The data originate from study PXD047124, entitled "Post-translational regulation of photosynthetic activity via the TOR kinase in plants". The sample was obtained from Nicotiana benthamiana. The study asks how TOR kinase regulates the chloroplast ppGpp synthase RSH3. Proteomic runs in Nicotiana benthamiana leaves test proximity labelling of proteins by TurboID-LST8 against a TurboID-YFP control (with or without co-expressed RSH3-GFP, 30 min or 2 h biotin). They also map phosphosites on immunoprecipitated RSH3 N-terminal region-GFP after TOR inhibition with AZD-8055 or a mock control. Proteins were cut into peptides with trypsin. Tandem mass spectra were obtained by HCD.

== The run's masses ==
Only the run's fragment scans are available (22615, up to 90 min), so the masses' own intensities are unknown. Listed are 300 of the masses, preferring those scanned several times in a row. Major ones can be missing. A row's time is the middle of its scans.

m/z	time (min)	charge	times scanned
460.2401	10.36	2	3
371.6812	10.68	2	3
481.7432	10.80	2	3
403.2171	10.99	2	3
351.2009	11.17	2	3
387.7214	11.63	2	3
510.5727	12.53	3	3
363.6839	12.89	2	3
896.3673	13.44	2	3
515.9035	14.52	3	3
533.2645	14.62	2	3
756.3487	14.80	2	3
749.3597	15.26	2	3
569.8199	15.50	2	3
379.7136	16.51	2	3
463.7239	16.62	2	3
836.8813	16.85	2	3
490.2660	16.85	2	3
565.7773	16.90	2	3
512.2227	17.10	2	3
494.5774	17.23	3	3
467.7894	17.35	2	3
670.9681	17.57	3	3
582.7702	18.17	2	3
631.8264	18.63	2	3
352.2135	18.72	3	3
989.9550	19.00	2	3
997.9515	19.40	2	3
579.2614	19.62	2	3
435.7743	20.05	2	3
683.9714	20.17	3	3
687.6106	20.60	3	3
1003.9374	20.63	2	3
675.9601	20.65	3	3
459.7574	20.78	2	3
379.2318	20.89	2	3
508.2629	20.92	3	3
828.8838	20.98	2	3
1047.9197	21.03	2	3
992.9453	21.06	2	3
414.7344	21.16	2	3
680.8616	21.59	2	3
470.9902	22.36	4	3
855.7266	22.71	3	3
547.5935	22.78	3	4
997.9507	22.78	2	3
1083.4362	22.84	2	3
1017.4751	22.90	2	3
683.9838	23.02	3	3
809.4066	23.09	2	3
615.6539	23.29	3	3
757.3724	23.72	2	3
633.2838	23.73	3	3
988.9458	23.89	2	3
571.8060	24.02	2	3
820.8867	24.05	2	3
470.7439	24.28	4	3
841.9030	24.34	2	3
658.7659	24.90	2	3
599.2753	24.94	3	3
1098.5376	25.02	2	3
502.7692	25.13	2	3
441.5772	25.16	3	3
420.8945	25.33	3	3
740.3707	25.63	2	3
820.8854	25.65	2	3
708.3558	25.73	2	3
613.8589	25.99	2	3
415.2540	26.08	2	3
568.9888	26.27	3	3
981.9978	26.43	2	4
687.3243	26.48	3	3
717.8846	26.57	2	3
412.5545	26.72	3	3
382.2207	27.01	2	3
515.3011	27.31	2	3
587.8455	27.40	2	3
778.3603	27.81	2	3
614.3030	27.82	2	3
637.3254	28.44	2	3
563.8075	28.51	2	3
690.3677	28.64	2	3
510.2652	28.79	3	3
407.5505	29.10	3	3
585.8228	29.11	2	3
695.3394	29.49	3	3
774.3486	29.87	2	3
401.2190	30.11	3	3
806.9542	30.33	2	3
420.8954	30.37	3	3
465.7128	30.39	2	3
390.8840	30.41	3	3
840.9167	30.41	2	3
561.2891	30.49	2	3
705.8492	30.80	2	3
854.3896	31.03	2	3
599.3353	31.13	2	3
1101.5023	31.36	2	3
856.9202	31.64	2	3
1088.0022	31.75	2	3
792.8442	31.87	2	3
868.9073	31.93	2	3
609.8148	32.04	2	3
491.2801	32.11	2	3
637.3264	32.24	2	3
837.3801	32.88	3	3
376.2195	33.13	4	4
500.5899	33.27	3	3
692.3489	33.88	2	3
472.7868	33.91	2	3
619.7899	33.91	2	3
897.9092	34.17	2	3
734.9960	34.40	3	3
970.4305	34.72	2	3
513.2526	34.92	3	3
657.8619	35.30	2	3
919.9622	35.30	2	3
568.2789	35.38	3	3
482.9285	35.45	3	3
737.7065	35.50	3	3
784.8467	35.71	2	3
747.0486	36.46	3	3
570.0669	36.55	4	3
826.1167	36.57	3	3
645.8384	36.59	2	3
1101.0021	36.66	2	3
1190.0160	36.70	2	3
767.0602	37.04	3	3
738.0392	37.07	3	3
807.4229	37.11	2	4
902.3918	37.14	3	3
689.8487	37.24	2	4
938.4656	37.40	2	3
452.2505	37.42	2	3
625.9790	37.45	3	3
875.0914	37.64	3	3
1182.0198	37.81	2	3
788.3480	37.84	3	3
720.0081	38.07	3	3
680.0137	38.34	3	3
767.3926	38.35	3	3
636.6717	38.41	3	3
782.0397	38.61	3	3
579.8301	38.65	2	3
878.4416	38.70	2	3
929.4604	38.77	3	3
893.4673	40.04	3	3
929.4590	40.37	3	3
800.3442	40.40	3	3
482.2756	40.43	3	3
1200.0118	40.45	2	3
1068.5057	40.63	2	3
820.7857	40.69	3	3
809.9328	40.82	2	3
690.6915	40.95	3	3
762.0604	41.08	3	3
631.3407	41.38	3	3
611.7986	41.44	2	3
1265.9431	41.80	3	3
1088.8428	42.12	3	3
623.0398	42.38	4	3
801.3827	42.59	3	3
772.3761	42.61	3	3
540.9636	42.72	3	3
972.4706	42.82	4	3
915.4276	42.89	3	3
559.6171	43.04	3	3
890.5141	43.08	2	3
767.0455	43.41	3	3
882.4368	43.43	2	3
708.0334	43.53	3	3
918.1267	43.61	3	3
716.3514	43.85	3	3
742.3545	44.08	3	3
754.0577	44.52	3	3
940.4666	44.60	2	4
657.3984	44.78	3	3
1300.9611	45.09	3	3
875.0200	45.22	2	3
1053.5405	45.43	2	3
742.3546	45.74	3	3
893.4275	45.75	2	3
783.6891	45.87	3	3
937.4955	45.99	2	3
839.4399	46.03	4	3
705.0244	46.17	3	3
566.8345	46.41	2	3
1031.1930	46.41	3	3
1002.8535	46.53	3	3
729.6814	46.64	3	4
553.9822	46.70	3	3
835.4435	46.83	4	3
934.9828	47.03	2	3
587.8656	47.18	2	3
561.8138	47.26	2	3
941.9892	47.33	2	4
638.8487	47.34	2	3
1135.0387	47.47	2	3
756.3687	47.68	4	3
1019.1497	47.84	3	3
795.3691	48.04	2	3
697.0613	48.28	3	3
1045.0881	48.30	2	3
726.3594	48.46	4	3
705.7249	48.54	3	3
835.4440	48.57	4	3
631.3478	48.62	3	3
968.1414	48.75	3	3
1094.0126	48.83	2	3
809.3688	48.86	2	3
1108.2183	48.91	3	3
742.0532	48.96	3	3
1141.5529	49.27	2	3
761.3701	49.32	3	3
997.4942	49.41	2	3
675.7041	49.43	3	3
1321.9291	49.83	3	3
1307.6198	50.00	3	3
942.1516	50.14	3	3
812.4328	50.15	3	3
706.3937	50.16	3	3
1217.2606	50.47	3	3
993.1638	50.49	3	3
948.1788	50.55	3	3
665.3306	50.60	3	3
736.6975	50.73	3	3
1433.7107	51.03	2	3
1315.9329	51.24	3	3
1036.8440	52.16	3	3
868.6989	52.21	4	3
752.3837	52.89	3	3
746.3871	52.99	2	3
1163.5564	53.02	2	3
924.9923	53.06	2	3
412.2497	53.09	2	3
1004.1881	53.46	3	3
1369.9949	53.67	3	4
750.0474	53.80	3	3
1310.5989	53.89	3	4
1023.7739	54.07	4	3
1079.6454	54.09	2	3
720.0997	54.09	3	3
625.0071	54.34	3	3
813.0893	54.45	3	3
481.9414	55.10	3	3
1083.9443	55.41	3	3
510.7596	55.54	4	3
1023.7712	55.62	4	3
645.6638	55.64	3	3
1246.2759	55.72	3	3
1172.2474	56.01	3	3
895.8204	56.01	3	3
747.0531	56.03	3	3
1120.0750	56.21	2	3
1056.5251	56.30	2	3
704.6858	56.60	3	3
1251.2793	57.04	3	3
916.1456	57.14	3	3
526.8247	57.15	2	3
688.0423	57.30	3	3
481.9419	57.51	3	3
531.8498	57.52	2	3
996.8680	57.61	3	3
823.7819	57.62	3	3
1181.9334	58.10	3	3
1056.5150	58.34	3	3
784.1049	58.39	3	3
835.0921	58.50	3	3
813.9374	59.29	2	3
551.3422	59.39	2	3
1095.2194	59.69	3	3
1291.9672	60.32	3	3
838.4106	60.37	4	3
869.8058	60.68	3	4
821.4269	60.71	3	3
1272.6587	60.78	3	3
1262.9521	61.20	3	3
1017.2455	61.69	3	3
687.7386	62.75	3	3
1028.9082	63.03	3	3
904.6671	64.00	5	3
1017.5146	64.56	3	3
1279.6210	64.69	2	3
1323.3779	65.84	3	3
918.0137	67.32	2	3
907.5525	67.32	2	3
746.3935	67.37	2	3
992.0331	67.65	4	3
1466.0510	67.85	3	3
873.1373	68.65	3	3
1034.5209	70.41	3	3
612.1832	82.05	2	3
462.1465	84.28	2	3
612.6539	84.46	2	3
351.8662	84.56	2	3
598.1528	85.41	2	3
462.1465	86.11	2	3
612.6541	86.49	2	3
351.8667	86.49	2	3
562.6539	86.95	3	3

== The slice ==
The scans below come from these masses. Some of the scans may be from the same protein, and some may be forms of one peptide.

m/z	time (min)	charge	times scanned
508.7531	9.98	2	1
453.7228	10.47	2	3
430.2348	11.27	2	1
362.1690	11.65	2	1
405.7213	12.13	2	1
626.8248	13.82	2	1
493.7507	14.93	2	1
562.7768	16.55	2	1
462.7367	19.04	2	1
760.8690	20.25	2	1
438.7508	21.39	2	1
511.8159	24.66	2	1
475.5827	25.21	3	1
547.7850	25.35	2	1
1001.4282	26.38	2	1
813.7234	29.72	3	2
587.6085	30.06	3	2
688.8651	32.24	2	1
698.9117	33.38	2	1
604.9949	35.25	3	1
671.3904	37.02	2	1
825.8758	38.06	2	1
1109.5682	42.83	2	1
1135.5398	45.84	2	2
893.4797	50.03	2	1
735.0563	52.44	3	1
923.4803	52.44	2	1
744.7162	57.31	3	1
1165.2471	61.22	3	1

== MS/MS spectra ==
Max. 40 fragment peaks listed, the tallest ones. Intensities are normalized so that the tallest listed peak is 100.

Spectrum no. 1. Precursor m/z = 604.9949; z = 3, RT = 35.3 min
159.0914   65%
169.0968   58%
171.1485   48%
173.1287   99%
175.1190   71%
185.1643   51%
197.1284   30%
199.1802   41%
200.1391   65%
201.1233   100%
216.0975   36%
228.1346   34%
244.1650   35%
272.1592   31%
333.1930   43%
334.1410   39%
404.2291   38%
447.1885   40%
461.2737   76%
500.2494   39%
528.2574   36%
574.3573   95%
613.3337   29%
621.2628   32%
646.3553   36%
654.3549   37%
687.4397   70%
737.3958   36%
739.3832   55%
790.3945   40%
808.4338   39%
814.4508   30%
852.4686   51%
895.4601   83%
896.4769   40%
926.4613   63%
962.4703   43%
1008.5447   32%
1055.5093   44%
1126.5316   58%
Putative IDs:
- DDLRLPTDEALLSQVK: 0.90
Source protein: a variant or close relative of Eukaryotic translation initiation factor 5A (LOC104234937, A0A1U7XB63, Nicotiana sylvestris)
Annotation: 574.3573 y5, 461.2737 y4, 687.4397 y6, 926.4613 b8, 1126.5316 b10, 1055.5093 b9, 500.2494 b4, 528.2574 b9++, 613.3337 b5

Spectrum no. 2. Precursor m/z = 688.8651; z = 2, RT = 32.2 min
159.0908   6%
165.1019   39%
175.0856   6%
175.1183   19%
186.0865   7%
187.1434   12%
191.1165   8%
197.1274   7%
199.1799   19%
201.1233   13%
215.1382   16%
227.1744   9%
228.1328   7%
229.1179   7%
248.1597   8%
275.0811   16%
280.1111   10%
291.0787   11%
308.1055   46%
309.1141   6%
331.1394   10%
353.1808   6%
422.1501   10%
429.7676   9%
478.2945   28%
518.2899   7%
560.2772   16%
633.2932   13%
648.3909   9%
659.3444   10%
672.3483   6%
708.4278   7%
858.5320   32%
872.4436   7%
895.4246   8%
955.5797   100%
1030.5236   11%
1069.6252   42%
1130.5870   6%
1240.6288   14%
Putative IDs:
- FC(cam)NPPLSSIITK: 0.90
Source protein: Alpha-1,4 glucan phosphorylase (LOC104216050, A0A1U7VPN5, Nicotiana sylvestris)
Annotation: 955.5797 y9, 308.1055 b2, 1069.6252 y10, 858.5320 y8, 478.2945 y9++, 199.1799 internal-II-CO, 215.1382 internal-IT, 275.0811 internal-C(cam)N, 201.1233 internal-LS, 187.1434 internal-IT-CO, 422.1501 b3, 280.1111 a2, 648.3909 y6, 227.1744 internal-II, 429.7676 y8++, 248.1597 y2, 197.1274 internal-IT-H2O

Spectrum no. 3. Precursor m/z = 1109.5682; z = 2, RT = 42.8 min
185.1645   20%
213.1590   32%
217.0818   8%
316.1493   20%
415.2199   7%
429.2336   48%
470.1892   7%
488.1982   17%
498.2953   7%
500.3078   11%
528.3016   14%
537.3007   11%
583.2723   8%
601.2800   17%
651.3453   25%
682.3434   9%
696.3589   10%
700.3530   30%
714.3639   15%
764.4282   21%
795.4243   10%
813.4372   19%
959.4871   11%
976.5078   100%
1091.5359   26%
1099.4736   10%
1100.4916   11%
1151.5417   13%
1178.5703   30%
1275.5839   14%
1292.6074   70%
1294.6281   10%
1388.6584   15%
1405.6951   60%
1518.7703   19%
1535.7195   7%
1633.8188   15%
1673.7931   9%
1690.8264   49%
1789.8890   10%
Putative IDs: no confident match

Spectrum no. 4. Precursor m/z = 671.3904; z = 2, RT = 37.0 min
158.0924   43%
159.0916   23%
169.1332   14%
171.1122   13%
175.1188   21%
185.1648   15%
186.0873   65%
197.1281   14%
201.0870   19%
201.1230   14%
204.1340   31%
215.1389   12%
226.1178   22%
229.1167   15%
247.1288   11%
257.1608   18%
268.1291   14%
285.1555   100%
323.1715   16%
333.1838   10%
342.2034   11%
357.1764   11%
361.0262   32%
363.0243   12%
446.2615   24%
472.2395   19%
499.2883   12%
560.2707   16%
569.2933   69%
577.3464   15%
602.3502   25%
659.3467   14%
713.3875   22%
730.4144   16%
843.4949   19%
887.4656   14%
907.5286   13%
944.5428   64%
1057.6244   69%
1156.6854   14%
Putative IDs:
- NAVITLQGVLEGK: 0.99
Source protein: ABC-type xenobiotic transporter (LOC107793093, A0A1S4A2P0, Nicotiana tabacum)
Annotation: 285.1555 b3, 1057.6244 y10, 186.0873 b2, 944.5428 y9, 158.0924 a2, 204.1340 y2, 602.3502 y6, 446.2615 y4, 713.3875 y7-NH3, 843.4949 y8, 257.1608 a3, 730.4144 y7, 197.1281 internal-IT-H2O, 1156.6854 y11, 268.1291 b3-NH3, 171.1122 internal-AV, 215.1389 internal-IT, 499.2883 b5, 342.2034 internal-VLE

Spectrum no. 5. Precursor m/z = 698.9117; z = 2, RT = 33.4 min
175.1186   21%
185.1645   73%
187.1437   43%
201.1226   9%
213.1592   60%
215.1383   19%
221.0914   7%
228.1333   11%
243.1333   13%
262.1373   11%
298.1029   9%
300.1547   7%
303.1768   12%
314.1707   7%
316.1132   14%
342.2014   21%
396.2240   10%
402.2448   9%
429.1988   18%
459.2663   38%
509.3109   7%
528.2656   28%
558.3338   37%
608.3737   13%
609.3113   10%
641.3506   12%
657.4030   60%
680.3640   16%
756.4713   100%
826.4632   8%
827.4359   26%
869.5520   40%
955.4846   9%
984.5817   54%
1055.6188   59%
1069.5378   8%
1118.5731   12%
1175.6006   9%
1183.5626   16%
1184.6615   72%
Putative IDs:
- VLEADIVVVGVGAR: 0.99
Source protein: monodehydroascorbate reductase (NADH) (LOC107779915, A0A1S3YUT4, Nicotiana tabacum)
Annotation: 756.4713 y8, 185.1645 a2, 1184.6615 y12, 213.1592 b2, 657.4030 y7, 1055.6188 y11, 984.5817 y10, 869.5520 y9, 459.2663 y5, 558.3338 y6, 528.2656 b5, 342.2014 b3, 175.1186 y1, 215.1383 internal-LE-CO, 429.1988 internal-LEAD, 316.1132 internal-EAD, 243.1333 internal-LE, 641.3506 b6, 303.1768 y3, 228.1333 internal-VGA, 402.2448 y4, 298.1029 internal-EAD-H2O, 300.1547 internal-ADI, 314.1707 internal-LEA

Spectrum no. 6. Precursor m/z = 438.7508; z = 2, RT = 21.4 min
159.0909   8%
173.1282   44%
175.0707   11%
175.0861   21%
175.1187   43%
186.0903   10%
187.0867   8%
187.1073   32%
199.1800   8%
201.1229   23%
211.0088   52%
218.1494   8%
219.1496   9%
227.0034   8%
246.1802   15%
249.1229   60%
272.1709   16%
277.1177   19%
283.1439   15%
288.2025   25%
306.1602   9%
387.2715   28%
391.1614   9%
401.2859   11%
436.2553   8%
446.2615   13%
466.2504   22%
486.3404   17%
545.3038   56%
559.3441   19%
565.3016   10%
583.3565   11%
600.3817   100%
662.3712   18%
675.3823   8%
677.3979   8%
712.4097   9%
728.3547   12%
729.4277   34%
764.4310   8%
Putative IDs:
- FENVVLR: 0.99
Source protein: ABC-type xenobiotic transporter (LOC107793093, A0A1S4A2P0, Nicotiana tabacum)
Annotation: 600.3817 y5, 249.1229 a2, 175.1187 y1, 729.4277 y6, 387.2715 y3, 288.2025 y2, 277.1177 b2, 486.3404 y4, 583.3565 y5-NH3, 391.1614 b3

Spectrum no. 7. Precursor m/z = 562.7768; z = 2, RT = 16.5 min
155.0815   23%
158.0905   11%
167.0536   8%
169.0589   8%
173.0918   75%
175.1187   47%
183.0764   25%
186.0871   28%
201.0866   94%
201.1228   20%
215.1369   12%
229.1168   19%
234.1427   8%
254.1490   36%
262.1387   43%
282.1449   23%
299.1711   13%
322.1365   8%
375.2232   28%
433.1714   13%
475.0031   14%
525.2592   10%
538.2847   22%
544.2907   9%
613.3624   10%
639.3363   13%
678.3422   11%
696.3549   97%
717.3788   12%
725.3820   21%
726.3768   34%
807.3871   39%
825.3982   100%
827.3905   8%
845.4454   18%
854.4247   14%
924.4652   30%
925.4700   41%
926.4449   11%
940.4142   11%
Putative IDs:
- EAVEGTYIDK: 0.99
Source protein: 40S ribosomal protein S11 (LOC104216457, A0A1U7VEL4, Nicotiana sylvestris)
Annotation: 825.3982 y7, 696.3549 y6, 201.0866 b2, 173.0918 a2, 262.1387 y2, 807.3871 y7-H2O, 924.4652 y8, 375.2232 y3, 183.0764 b2-H2O, 282.1449 b3-H2O, 538.2847 y4, 201.1228 internal-VE-CO, 229.1168 internal-VE, 639.3363 y5, 678.3422 y6-H2O, 322.1365 internal-GTY

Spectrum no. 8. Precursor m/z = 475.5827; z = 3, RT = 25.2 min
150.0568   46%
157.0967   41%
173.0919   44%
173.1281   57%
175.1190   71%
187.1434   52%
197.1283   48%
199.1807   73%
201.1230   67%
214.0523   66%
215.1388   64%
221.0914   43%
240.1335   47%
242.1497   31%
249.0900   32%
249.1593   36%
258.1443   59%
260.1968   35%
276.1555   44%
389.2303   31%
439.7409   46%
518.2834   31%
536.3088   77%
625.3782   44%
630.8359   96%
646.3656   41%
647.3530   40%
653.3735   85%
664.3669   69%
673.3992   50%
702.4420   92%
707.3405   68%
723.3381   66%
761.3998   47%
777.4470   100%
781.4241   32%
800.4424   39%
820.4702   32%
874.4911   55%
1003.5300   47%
Putative IDs:
- YGSLELDKLEEK selected as M+1: 0.99
Source protein: Alpha-1,4 glucan phosphorylase (LOC104216050, A0A1U7VPN5, Nicotiana sylvestris)
Annotation: 630.8359 y11++, 258.1443 y2-H2O, 874.4911 y7, 1003.5300 y8, 761.3998 y6, 276.1555 y2, 221.0914 b2, 646.3656 y5, 518.2834 y4

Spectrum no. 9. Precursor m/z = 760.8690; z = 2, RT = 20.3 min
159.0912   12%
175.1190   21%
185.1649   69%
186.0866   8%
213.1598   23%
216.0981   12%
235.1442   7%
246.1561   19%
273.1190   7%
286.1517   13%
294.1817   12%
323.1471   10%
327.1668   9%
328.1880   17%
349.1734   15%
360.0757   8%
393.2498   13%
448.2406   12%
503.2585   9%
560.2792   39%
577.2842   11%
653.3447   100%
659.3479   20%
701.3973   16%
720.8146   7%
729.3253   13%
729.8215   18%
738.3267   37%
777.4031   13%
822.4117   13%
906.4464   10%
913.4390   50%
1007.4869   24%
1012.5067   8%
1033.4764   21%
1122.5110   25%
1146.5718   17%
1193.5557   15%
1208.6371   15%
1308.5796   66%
Putative IDs:
- LVDADTETVEVSDK: 0.99
Source protein: Alpha-1,4 glucan phosphorylase (LOC104216050, A0A1U7VPN5, Nicotiana sylvestris)
Annotation: 185.1649 a2, 1308.5796 y12, 1122.5110 y10, 1007.4869 y9, 213.1598 b2, 328.1880 b3, 1193.5557 y11, 349.1734 y3, 777.4031 y7, 448.2406 y4, 577.2842 y5, 906.4464 y8

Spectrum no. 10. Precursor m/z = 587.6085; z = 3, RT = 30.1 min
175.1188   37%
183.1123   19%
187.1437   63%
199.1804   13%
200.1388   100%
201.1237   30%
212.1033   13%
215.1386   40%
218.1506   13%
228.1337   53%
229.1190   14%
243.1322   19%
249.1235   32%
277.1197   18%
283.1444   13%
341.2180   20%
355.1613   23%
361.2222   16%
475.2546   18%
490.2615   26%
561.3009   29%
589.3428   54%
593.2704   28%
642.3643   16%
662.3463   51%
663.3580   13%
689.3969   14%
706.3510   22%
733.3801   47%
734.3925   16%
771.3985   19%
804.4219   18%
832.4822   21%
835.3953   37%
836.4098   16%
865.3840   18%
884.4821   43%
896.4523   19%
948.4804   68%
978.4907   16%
Putative IDs: unidentified

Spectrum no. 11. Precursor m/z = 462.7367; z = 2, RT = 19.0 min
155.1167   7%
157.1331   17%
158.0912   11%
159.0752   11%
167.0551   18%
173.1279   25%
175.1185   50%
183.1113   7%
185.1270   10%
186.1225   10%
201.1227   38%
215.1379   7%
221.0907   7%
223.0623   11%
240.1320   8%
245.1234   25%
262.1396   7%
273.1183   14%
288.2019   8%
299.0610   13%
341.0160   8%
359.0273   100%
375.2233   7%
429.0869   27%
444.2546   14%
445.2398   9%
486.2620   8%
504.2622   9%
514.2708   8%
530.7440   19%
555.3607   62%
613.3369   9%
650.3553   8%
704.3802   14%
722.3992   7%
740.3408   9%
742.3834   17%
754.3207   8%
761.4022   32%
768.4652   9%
Putative IDs:
- YGSLELDK: 0.90
Source protein: Alpha-1,4 glucan phosphorylase (LOC104216050, A0A1U7VPN5, Nicotiana sylvestris)
Annotation: 761.4022 y7, 704.3802 y6, 504.2622 y4, 262.1396 y2, 375.2233 y3, 221.0907 b2

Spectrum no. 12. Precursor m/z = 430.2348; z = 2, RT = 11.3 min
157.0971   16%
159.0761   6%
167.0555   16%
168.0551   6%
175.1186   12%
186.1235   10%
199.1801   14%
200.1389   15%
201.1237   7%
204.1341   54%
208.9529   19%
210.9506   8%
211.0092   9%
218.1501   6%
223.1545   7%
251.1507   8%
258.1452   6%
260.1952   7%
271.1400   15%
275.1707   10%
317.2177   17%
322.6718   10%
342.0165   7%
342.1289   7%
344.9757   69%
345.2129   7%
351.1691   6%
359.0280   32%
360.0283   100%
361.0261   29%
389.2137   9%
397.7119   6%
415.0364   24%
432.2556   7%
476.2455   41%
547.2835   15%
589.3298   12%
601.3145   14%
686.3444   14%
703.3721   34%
Putative IDs:
- GVNISGGQK: 0.99
Source protein: ABC-type xenobiotic transporter (LOC107793093, A0A1S4A2P0, Nicotiana tabacum)
Annotation: 476.2455 y5, 703.3721 y7, 157.0971 b2, 271.1400 b3, 686.3444 y7-NH3, 589.3298 y6, 275.1707 y2, 389.2137 y4, 258.1452 y2-NH3

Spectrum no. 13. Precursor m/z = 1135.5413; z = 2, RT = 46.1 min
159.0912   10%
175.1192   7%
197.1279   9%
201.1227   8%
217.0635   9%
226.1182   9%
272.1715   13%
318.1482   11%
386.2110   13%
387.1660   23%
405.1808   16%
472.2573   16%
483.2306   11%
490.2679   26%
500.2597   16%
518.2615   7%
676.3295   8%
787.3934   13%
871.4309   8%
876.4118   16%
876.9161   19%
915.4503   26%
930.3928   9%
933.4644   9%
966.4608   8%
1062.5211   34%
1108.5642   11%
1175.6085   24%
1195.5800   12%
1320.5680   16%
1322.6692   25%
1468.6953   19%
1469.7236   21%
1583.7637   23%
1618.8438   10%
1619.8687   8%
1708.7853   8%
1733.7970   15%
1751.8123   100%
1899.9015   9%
Putative IDs:
- EEIGEENFFLFGATADEVPR: 0.90
Source protein: Alpha-glucan phosphorylase, H isozyme isoform X1 (LOC107764127, A0AC58SW48, Nicotiana tabacum)
Annotation: 1062.5211 y10, 915.4503 y9, 1322.6692 y12, 1175.6085 y11, 1583.7637 y14, 1469.7236 y13, 787.3934 y7, 272.1715 y2, 930.3928 b8-H2O, 175.1192 y1
Likely also present: GLM(ox)SLPADGSESTAFIEDWVK, charge 2, m/z 1135.04; its peaks: 318.1482 b3, 405.1808 b4, 518.2615 b5, 676.3295 y5, 1108.5642 y9, 1468.6953 y13, 1751.8123 y16

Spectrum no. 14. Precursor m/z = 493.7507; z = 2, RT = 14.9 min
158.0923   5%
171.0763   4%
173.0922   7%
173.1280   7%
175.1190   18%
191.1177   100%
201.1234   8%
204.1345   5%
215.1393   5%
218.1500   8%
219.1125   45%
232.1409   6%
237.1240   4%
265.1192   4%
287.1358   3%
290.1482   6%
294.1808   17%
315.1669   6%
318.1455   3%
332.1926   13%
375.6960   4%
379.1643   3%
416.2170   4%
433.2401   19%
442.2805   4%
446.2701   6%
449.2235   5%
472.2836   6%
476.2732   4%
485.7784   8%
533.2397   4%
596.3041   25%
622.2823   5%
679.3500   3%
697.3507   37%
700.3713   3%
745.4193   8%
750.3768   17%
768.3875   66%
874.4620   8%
Putative IDs:
- AFATYTNAK: 0.99
Source protein: Alpha-glucan phosphorylase, H isozyme isoform X1 (LOC107764127, A0AC58SW48, Nicotiana tabacum)
Annotation: 191.1177 a2, 768.3875 y7, 219.1125 b2, 697.3507 y6, 596.3041 y5, 433.2401 y4, 750.3768 y7-H2O, 332.1926 y3, 201.1234 y2-NH3, 218.1500 y2, 173.0922 internal-AT, 290.1482 b3, 315.1669 y3-NH3, 449.2235 y8-H2O++, 237.1240 internal-TY-CO, 375.6960 y7-H2O++, 265.1192 internal-TY, 416.2170 y4-NH3, 287.1358 internal-TNA

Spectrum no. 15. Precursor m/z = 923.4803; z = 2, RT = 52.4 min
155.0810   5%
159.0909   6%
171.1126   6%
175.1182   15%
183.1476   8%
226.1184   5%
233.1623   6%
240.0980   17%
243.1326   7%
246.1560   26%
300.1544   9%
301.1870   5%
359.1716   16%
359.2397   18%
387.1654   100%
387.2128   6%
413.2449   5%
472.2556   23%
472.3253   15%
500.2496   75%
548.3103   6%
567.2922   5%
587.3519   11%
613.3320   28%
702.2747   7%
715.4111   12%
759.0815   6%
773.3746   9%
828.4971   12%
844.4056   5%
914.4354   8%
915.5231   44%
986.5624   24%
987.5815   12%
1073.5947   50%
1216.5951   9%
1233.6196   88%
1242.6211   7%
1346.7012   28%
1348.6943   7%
Putative IDs:
- (pyro)-QQFLLC(cam)SASLQDIIAR: 0.99
Source protein: Alpha-glucan phosphorylase, H isozyme isoform X1 (LOC107764127, A0AC58SW48, Nicotiana tabacum)
Annotation: 387.1654 b3, 1233.6196 y11, 500.2496 b4, 1073.5947 y10, 915.5231 y8, 613.3320 b5, 1346.7012 y12, 246.1560 y2, 986.5624 y9, 472.2556 a4, 359.2397 y3, 240.0980 b2, 359.1716 a3, 175.1182 y1, 472.3253 y4, 828.4971 y7, 715.4111 y6, 587.3519 y5, 773.3746 b6, 1216.5951 y11-NH3

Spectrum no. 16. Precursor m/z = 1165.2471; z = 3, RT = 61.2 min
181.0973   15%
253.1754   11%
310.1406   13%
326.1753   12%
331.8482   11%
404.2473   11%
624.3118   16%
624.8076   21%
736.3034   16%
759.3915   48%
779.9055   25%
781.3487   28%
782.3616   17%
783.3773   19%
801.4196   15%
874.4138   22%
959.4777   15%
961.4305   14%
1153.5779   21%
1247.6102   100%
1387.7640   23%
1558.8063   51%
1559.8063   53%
Putative IDs:
- FSN(deam)GFNIPDLISQELGAEPTLPYLDPELTGDK selected as M+2: 0.50
- FSNGFN(deam)IPDLISQELGAEPTLPYLDPELTGDK selected as M+2: 0.10
- other: 0.40
Source protein: GDSL esterase/lipase LTL1-like (LOC104247458, A0A1U7YIM1, Nicotiana sylvestris), if the peptide is right
Annotation, taking the likeliest candidate: 1247.6102 y11, 1559.8063 y14 iso1, 1558.8063 y14, 759.3915 y7, 781.3487 b7, 779.9055 y14++, 874.4138 y8, 624.8076 y11++ iso1, 624.3118 y11++

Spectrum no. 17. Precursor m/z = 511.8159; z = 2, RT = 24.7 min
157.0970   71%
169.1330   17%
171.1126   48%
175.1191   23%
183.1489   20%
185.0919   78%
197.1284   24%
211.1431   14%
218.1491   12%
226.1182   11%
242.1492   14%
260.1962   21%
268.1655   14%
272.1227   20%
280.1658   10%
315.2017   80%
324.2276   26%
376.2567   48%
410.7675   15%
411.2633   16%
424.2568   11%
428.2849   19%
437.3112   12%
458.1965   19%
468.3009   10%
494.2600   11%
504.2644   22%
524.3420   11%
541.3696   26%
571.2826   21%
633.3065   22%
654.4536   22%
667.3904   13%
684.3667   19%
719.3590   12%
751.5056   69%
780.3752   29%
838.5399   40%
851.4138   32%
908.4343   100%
Putative IDs:
- SPSPLLLPAK: 0.99
Source protein: Proteasome subunit beta (LOC104244710, A0A1U7Y976, Nicotiana sylvestris)
Annotation: 315.2017 y3, 185.0919 b2, 157.0970 a2, 751.5056 y7, 376.2567 y7++, 838.5399 y8, 541.3696 y5, 324.2276 internal-PLL, 654.4536 y6, 272.1227 b3, 183.1489 internal-PL-CO, 428.2849 y4, 411.2633 y4-NH3, 410.7675 y8-H2O++, 211.1431 internal-PL, 218.1491 y2, 437.3112 internal-PLLL, 524.3420 y5-NH3, 468.3009 y9++
Likely also present: IGAFEDELK, charge 2, m/z 511.26; its peaks: 171.1126 b2, 242.1492 b3, 260.1962 y2, 504.2644 y4, 633.3065 y5, 780.3752 y6, 851.4138 y7, 908.4343 y8

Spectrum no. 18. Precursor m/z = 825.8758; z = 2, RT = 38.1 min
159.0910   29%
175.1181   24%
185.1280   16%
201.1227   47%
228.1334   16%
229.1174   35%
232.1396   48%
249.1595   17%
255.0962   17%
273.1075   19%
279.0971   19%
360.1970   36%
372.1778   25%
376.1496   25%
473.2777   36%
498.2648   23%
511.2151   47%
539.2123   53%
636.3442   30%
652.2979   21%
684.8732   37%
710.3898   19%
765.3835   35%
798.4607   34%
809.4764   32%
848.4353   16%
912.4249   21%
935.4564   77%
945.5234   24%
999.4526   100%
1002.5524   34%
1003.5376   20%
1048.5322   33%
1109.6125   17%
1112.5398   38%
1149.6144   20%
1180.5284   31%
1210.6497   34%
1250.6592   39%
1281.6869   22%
Putative IDs:
- (pyro)-QTYYLSM(ox)EYLQGR: 0.99
Source protein: Alpha-glucan phosphorylase, H isozyme isoform X1 (LOC107764127, A0AC58SW48, Nicotiana tabacum)
Annotation: 999.4526 y8, 935.4564 y8-CH4SO, 539.2123 b4, 232.1396 y2, 511.2151 a4, 1112.5398 y9, 360.1970 y3, 473.2777 y4, 765.3835 y6, 1048.5322 y9-CH4SO, 636.3442 y5, 376.1496 b3, 175.1181 y1, 652.2979 b5, 912.4249 y7

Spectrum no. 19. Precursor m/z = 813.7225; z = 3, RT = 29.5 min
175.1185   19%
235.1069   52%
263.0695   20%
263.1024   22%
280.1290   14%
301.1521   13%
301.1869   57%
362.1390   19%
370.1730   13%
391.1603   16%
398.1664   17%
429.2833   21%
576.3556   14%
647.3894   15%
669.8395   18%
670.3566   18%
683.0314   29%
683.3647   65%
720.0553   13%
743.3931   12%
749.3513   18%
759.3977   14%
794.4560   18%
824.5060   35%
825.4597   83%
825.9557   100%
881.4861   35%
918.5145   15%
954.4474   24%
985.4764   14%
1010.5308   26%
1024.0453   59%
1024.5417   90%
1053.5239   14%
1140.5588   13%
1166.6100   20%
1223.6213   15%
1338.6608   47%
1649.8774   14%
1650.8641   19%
Putative IDs:
- GTGTANQC(cam)PTIDGGVESFAFKPGK: 0.90
Source protein: Oxygen-evolving enhancer protein 1, chloroplastic (psbO4, I0B7J4, Nicotiana benthamiana)
Annotation: 301.1869 y3, 1338.6608 y13, 881.4861 y8, 1010.5308 y9, 429.2833 y4, 1166.6100 y11, 669.8395 y13++, 794.4560 y7, 1223.6213 y12, 647.3894 y6, 1649.8774 y16, 576.3556 y5, 370.1730 b5-H2O

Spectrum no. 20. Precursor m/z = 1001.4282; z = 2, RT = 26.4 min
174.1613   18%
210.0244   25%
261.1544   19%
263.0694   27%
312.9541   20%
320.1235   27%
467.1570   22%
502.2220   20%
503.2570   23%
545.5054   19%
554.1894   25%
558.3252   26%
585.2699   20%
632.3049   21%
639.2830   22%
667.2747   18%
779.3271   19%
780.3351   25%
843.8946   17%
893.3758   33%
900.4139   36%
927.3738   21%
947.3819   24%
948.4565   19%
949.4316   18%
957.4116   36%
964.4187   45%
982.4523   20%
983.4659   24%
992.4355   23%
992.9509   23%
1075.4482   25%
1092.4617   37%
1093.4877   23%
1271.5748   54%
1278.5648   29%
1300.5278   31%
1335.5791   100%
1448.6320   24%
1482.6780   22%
Putative IDs:
- GFDM(ox)SIGWQANM(ox)ENQNK: 0.99
Source protein: Protein PLANT CADMIUM RESISTANCE 2 (LOC107811547, A0A1S4BT66, Nicotiana tabacum)
Annotation: 1335.5791 y11, 1271.5748 y11-CH4SO, 964.4187 y8, 1092.4617 y9, 900.4139 y8-CH4SO, 893.3758 y7, 1278.5648 y10, 320.1235 b3, 263.0694 internal-DM(ox), 554.1894 b5, 1075.4482 y9-NH3, 947.3819 y8-NH3, 1448.6320 y12, 503.2570 y4, 992.4355 precursor-H2O++, 639.2830 a6, 467.1570 b4, 632.3049 y5, 779.3271 y6, 261.1544 y2, 667.2747 b6

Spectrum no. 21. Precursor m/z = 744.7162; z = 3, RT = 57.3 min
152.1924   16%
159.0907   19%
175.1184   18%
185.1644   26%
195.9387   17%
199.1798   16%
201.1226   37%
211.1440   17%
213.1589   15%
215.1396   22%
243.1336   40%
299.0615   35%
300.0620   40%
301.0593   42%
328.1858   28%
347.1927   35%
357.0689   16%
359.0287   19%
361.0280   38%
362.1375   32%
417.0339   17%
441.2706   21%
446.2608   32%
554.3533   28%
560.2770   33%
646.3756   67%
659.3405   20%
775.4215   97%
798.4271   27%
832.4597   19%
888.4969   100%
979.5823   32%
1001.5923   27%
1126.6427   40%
Putative IDs:
- VLDLLEDAC(cam)DSLLESIVAEK: 0.99
Source protein: acid phosphatase (LOC104238243, A0A1U7XWJ3, Nicotiana sylvestris)
Annotation: 888.4969 y8, 775.4215 y7, 646.3756 y6, 243.1336 internal-LE, 201.1226 internal-SL, 347.1927 y3, 446.2608 y4, 554.3533 b5, 328.1858 b3, 1001.5923 y9, 798.4271 b7, 185.1644 a2, 215.1396 internal-LE-CO, 441.2706 b4, 213.1589 b2

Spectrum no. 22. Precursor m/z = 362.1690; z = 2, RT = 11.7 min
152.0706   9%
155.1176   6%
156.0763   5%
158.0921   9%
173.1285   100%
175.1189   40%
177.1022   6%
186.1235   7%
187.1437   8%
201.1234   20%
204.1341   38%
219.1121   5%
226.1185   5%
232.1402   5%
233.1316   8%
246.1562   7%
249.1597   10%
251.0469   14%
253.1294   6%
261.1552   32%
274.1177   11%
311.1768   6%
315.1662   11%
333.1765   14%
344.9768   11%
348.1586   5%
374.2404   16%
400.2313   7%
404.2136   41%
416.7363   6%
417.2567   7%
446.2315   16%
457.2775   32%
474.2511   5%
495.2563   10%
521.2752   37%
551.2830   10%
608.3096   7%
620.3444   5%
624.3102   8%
Putative IDs:
- DGFAEGK: 0.99
Source protein: Eukaryotic translation initiation factor 5A (LOC104234937, A0A1U7XB63, Nicotiana sylvestris)
Annotation: 404.2136 y4, 204.1341 y2, 333.1765 y3, 315.1662 y3-H2O, 551.2830 y5, 186.1235 y2-H2O, 608.3096 y6

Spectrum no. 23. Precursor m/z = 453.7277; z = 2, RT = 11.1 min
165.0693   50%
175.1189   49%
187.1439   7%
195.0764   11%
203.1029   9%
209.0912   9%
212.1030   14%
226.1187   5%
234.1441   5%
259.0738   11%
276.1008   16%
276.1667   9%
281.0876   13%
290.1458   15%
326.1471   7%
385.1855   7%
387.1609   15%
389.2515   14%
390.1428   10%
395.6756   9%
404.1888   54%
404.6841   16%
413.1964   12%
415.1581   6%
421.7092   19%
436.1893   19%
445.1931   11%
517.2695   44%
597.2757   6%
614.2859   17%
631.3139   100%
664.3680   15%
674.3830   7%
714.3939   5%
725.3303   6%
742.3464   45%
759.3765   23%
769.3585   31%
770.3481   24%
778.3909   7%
Putative IDs:
- GAM(ox)NQLTR: 0.90
Source protein: Tropinone reductase homolog At5g06060 (LOC107778082, A0A1S3YNS5, Nicotiana tabacum)
Annotation: 175.1189 y1, 276.1008 b3, 212.1030 b3-CH4SO, 389.2515 y3, 390.1428 b4, 276.1667 y2, 778.3909 y6, 326.1471 b4-CH4SO, 714.3939 y6-CH4SO

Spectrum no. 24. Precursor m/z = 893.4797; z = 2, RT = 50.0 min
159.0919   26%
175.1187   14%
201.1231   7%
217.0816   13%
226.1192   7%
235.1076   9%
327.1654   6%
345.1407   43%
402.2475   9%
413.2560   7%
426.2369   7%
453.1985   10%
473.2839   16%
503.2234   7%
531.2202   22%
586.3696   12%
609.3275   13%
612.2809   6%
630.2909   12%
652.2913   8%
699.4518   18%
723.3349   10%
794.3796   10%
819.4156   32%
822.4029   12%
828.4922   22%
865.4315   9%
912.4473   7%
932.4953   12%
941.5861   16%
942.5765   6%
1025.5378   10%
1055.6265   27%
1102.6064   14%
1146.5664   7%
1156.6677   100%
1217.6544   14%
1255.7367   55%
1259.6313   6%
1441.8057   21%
Putative IDs:
- TDQWVTNLELLANLR: 0.99
Source protein: Alpha-glucan phosphorylase, H isozyme isoform X1 (LOC107764127, A0AC58SW48, Nicotiana tabacum)
Annotation: 1156.6677 y10, 1255.7367 y11, 345.1407 b3, 1055.6265 y9, 159.0919 imm. W, 828.4922 y7, 531.2202 b4, 1441.8057 y12, 699.4518 y6, 941.5861 y8, 473.2839 y4, 175.1187 y1, 217.0816 b2, 586.3696 y5, 630.2909 b5, 402.2475 y3, 503.2234 a4, 201.1231 internal-VT, 612.2809 b5-H2O

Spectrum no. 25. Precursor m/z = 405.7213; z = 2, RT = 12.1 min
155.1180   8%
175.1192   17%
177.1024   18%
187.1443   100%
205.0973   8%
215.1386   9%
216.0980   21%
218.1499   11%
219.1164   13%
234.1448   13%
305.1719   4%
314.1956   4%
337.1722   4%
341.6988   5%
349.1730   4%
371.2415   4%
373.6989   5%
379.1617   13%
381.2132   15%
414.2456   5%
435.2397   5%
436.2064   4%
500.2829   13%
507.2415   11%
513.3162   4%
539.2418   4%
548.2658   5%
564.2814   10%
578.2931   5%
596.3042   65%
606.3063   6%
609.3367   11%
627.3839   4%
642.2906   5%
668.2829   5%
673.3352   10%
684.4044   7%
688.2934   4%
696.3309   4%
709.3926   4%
Putative IDs:
- TISQYAK: 0.85
- other: 0.15
Source protein: Alpha-glucan phosphorylase, H isozyme isoform X1 (LOC107764127, A0AC58SW48, Nicotiana tabacum)
Annotation: 187.1443 a2, 596.3042 y5, 216.0980 internal-SQ, 381.2132 y3, 379.1617 internal-SQY, 218.1499 y2, 215.1386 b2, 578.2931 y5-H2O, 709.3926 y6

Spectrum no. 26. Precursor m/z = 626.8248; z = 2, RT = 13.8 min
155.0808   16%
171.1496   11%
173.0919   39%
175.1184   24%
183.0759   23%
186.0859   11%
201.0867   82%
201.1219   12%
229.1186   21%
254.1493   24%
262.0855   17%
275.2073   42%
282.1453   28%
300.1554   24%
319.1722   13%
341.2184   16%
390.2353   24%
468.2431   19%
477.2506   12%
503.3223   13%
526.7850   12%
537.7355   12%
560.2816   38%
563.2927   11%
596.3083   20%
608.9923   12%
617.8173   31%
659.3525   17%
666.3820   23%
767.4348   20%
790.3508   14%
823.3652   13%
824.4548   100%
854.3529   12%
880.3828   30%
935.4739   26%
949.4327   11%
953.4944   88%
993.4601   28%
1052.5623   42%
Relative to scan 7, this peptide measures about 128.10 Da heavier. Recurring here: that scan's b2. Moved by the same mass: that scan's y2 to 390.2353 (y3 here), y3 to 503.3223 (y4 here), y4 to 666.3820 (y5 here), y5 to 767.4348 (y6 here), y6 to 824.4548 (y7 here).
Putative IDs:
- EAVEGTYIDKK: 0.99
Source protein: 40S ribosomal protein S11 (LOC104216457, A0A1U7VEL4, Nicotiana sylvestris)
Annotation: 824.4548 y7, 953.4944 y8, 201.0867 b2, 1052.5623 y9, 275.2073 y2, 173.0919 a2, 617.8173 precursor-H2O++, 282.1453 b3-H2O, 300.1554 b3, 390.2353 y3, 183.0759 b2-H2O, 666.3820 y5, 229.1186 internal-VE, 767.4348 y6, 468.2431 y8-H2O++, 503.3223 y4, 201.1219 internal-VE-CO, 526.7850 y9++, 477.2506 y8++

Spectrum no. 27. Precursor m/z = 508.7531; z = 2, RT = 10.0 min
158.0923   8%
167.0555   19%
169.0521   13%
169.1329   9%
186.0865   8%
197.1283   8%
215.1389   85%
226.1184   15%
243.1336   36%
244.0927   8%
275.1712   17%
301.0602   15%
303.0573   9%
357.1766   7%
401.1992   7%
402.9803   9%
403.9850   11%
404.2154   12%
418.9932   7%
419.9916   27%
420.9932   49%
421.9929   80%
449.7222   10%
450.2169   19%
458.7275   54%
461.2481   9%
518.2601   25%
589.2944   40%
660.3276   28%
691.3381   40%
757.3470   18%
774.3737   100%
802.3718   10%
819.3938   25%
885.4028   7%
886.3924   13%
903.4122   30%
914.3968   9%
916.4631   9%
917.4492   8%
Putative IDs:
- IENVEQER: 0.90
Source protein: Uncharacterized protein LOC104215471 (LOC104215471, A0A1U7VNW3, Nicotiana sylvestris)
Annotation: 774.3737 y6, 215.1389 a2, 243.1336 b2, 903.4122 y7, 660.3276 y5, 757.3470 y6-NH3, 886.3924 y7-NH3, 158.0923 y1-NH3, 357.1766 b3, 885.4028 y7-H2O

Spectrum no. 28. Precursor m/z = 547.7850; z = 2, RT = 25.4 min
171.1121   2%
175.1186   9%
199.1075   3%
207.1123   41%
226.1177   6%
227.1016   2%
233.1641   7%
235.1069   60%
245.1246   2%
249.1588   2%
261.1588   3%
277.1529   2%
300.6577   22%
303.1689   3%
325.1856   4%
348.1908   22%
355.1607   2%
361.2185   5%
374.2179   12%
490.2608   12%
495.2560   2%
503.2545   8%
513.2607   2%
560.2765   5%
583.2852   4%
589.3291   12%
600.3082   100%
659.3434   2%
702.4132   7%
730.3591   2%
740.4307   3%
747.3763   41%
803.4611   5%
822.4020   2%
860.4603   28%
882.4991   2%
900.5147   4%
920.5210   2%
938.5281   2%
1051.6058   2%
Putative IDs:
- AYLFPEGAAR: 0.99
Source protein: monodehydroascorbate reductase (NADH) (LOC107779915, A0A1S3YUT4, Nicotiana tabacum)
Annotation: 600.3082 y6, 235.1069 b2, 207.1123 a2, 747.3763 y7, 860.4603 y8, 300.6577 y6++, 348.1908 b3, 374.2179 y4, 175.1186 y1, 503.2545 y5, 233.1641 internal-LF-CO, 583.2852 y6-NH3, 199.1075 internal-PE-CO, 261.1588 internal-LF, 249.1588 internal-YL-CO, 495.2560 b4, 227.1016 internal-PE, 277.1529 internal-YL, 355.1607 internal-PEGA

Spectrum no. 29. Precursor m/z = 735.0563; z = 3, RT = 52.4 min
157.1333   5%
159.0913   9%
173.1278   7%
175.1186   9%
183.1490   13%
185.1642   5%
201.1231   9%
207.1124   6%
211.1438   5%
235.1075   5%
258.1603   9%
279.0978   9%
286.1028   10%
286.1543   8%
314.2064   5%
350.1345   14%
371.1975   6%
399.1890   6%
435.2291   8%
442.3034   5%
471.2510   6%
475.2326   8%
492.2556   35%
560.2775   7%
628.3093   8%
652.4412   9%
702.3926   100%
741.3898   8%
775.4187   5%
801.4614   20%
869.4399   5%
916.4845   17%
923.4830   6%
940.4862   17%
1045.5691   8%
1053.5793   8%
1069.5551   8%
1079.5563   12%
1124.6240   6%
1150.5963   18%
Putative IDs:
- WVGGEVIQAIAYDVPIPGYR: 0.99
Source protein: Alpha-glucan phosphorylase, H isozyme isoform X1 (LOC107764127, A0AC58SW48, Nicotiana tabacum)
Annotation: 702.3926 y6, 492.2556 y4, 801.4614 y7, 1150.5963 y10, 940.4862 b9, 916.4845 y8, 350.1345 internal-AYD, 183.1490 internal-PI-CO, 1079.5563 y9, 279.0978 internal-YD, 175.1186 y1, 258.1603 a2, 159.0913 imm. W, 475.2326 y4-NH3, 628.3093 b6, 741.3898 b7, 286.1543 b2, 1053.5793 b10, 207.1124 internal-AY-CO, 1124.6240 b11, 211.1438 internal-PI, 235.1075 internal-AY, 869.4399 b8

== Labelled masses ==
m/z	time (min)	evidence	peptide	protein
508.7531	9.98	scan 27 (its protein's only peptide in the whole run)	IENVEQER	Uncharacterized protein LOC104215471 (A0A1U7VNW3) (rests on one peptide)
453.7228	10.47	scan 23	GAM(ox)NQLTR	Tropinone reductase homolog At5g06060 (A0A1S3YNS5)
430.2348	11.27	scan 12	GVNISGGQK	ABC-type xenobiotic transporter (A0A1S4A2P0)
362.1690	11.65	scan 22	DGFAEGK	Eukaryotic translation initiation factor 5A (A0A1U7XB63)
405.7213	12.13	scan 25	TISQYAK	Alpha-glucan phosphorylase, H isozyme isoform X1 (A0AC58SW48)
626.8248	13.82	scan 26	EAVEGTYIDKK	40S ribosomal protein S11 (A0A1U7VEL4)
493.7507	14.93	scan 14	AFATYTNAK	Alpha-glucan phosphorylase, H isozyme isoform X1 (A0AC58SW48)
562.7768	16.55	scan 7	EAVEGTYIDK	40S ribosomal protein S11 (A0A1U7VEL4)
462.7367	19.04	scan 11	YGSLELDK	Alpha-1,4 glucan phosphorylase (A0A1U7VPN5)
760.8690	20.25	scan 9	LVDADTETVEVSDK	Alpha-1,4 glucan phosphorylase (A0A1U7VPN5)
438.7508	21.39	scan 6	FENVVLR	ABC-type xenobiotic transporter (A0A1S4A2P0)
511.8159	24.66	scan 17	SPSPLLLPAK	Proteasome subunit beta (A0A1U7Y976)
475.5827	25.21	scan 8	YGSLELDKLEEK selected as M+1	Alpha-1,4 glucan phosphorylase (A0A1U7VPN5)
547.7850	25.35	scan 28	AYLFPEGAAR	monodehydroascorbate reductase (NADH) (A0A1S3YUT4)
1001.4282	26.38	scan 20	GFDM(ox)SIGWQANM(ox)ENQNK	Protein PLANT CADMIUM RESISTANCE 2 (A0A1S4BT66)
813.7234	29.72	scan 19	GTGTANQC(cam)PTIDGGVESFAFKPGK	psbO4
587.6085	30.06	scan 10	not assigned	-
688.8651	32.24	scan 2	FC(cam)NPPLSSIITK	Alpha-1,4 glucan phosphorylase (A0A1U7VPN5)
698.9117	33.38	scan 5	VLEADIVVVGVGAR	monodehydroascorbate reductase (NADH) (A0A1S3YUT4)
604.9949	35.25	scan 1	DDLRLPTDEALLSQVK	a variant or close relative of Eukaryotic translation initiation factor 5A (A0A1U7XB63)
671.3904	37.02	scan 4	NAVITLQGVLEGK	ABC-type xenobiotic transporter (A0A1S4A2P0)
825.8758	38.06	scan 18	(pyro)-QTYYLSM(ox)EYLQGR	Alpha-glucan phosphorylase, H isozyme isoform X1 (A0AC58SW48)
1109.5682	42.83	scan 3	not assigned	-
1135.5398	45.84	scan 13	EEIGEENFFLFGATADEVPR	Alpha-glucan phosphorylase, H isozyme isoform X1 (A0AC58SW48)
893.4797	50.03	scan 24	TDQWVTNLELLANLR	Alpha-glucan phosphorylase, H isozyme isoform X1 (A0AC58SW48)
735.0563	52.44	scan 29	WVGGEVIQAIAYDVPIPGYR	Alpha-glucan phosphorylase, H isozyme isoform X1 (A0AC58SW48)
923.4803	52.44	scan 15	(pyro)-QQFLLC(cam)SASLQDIIAR	Alpha-glucan phosphorylase, H isozyme isoform X1 (A0AC58SW48)
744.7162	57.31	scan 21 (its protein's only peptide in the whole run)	VLDLLEDAC(cam)DSLLESIVAEK	acid phosphatase (A0A1U7XWJ3) (rests on one peptide)
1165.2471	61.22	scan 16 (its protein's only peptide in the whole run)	FSN(deam)GFNIPDLISQELGAEPTLPYLDPELTGDK selected as M+2 (uncertain)	GDSL esterase/lipase LTL1-like (A0A1U7YIM1), if the peptide is right (rests on one peptide)

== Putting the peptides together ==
- Scans 1 and 22: 2 peptides of Eukaryotic translation initiation factor 5A (LOC104234937, A0A1U7XB63, Nicotiana sylvestris) or of its close relatives.
- Scans 2, 8, 9 and 11: 4 peptides of Alpha-1,4 glucan phosphorylase (LOC104216050, A0A1U7VPN5, Nicotiana sylvestris). These scans cover residues 476-487, 513-526 and 631-642 of its 976 residues.
- Scans 4, 6 and 12: 3 peptides of ABC-type xenobiotic transporter (LOC107793093, A0A1S4A2P0, Nicotiana tabacum). These scans cover residues 738-746, 1246-1252 and 1555-1567 of its 1627 residues.
- Scans 5 and 28: 2 peptides of monodehydroascorbate reductase (NADH) (LOC107779915, A0A1S3YUT4, Nicotiana tabacum). These scans cover residues 53-62 and 249-262 of its 434 residues.
- Scans 7 and 26: 2 peptides of 40S ribosomal protein S11 (LOC104216457, A0A1U7VEL4, Nicotiana sylvestris). These scans cover residues 48-58 of its 159 residues.
- Scans 13, 14, 15, 18, 24, 25 and 29: 7 peptides of Alpha-glucan phosphorylase, H isozyme isoform X1 (LOC107764127, A0AC58SW48, Nicotiana tabacum). These scans cover residues 85-97, 220-239, 301-316, 513-527, 617-625, 709-728 and 825-831 of its 842 residues.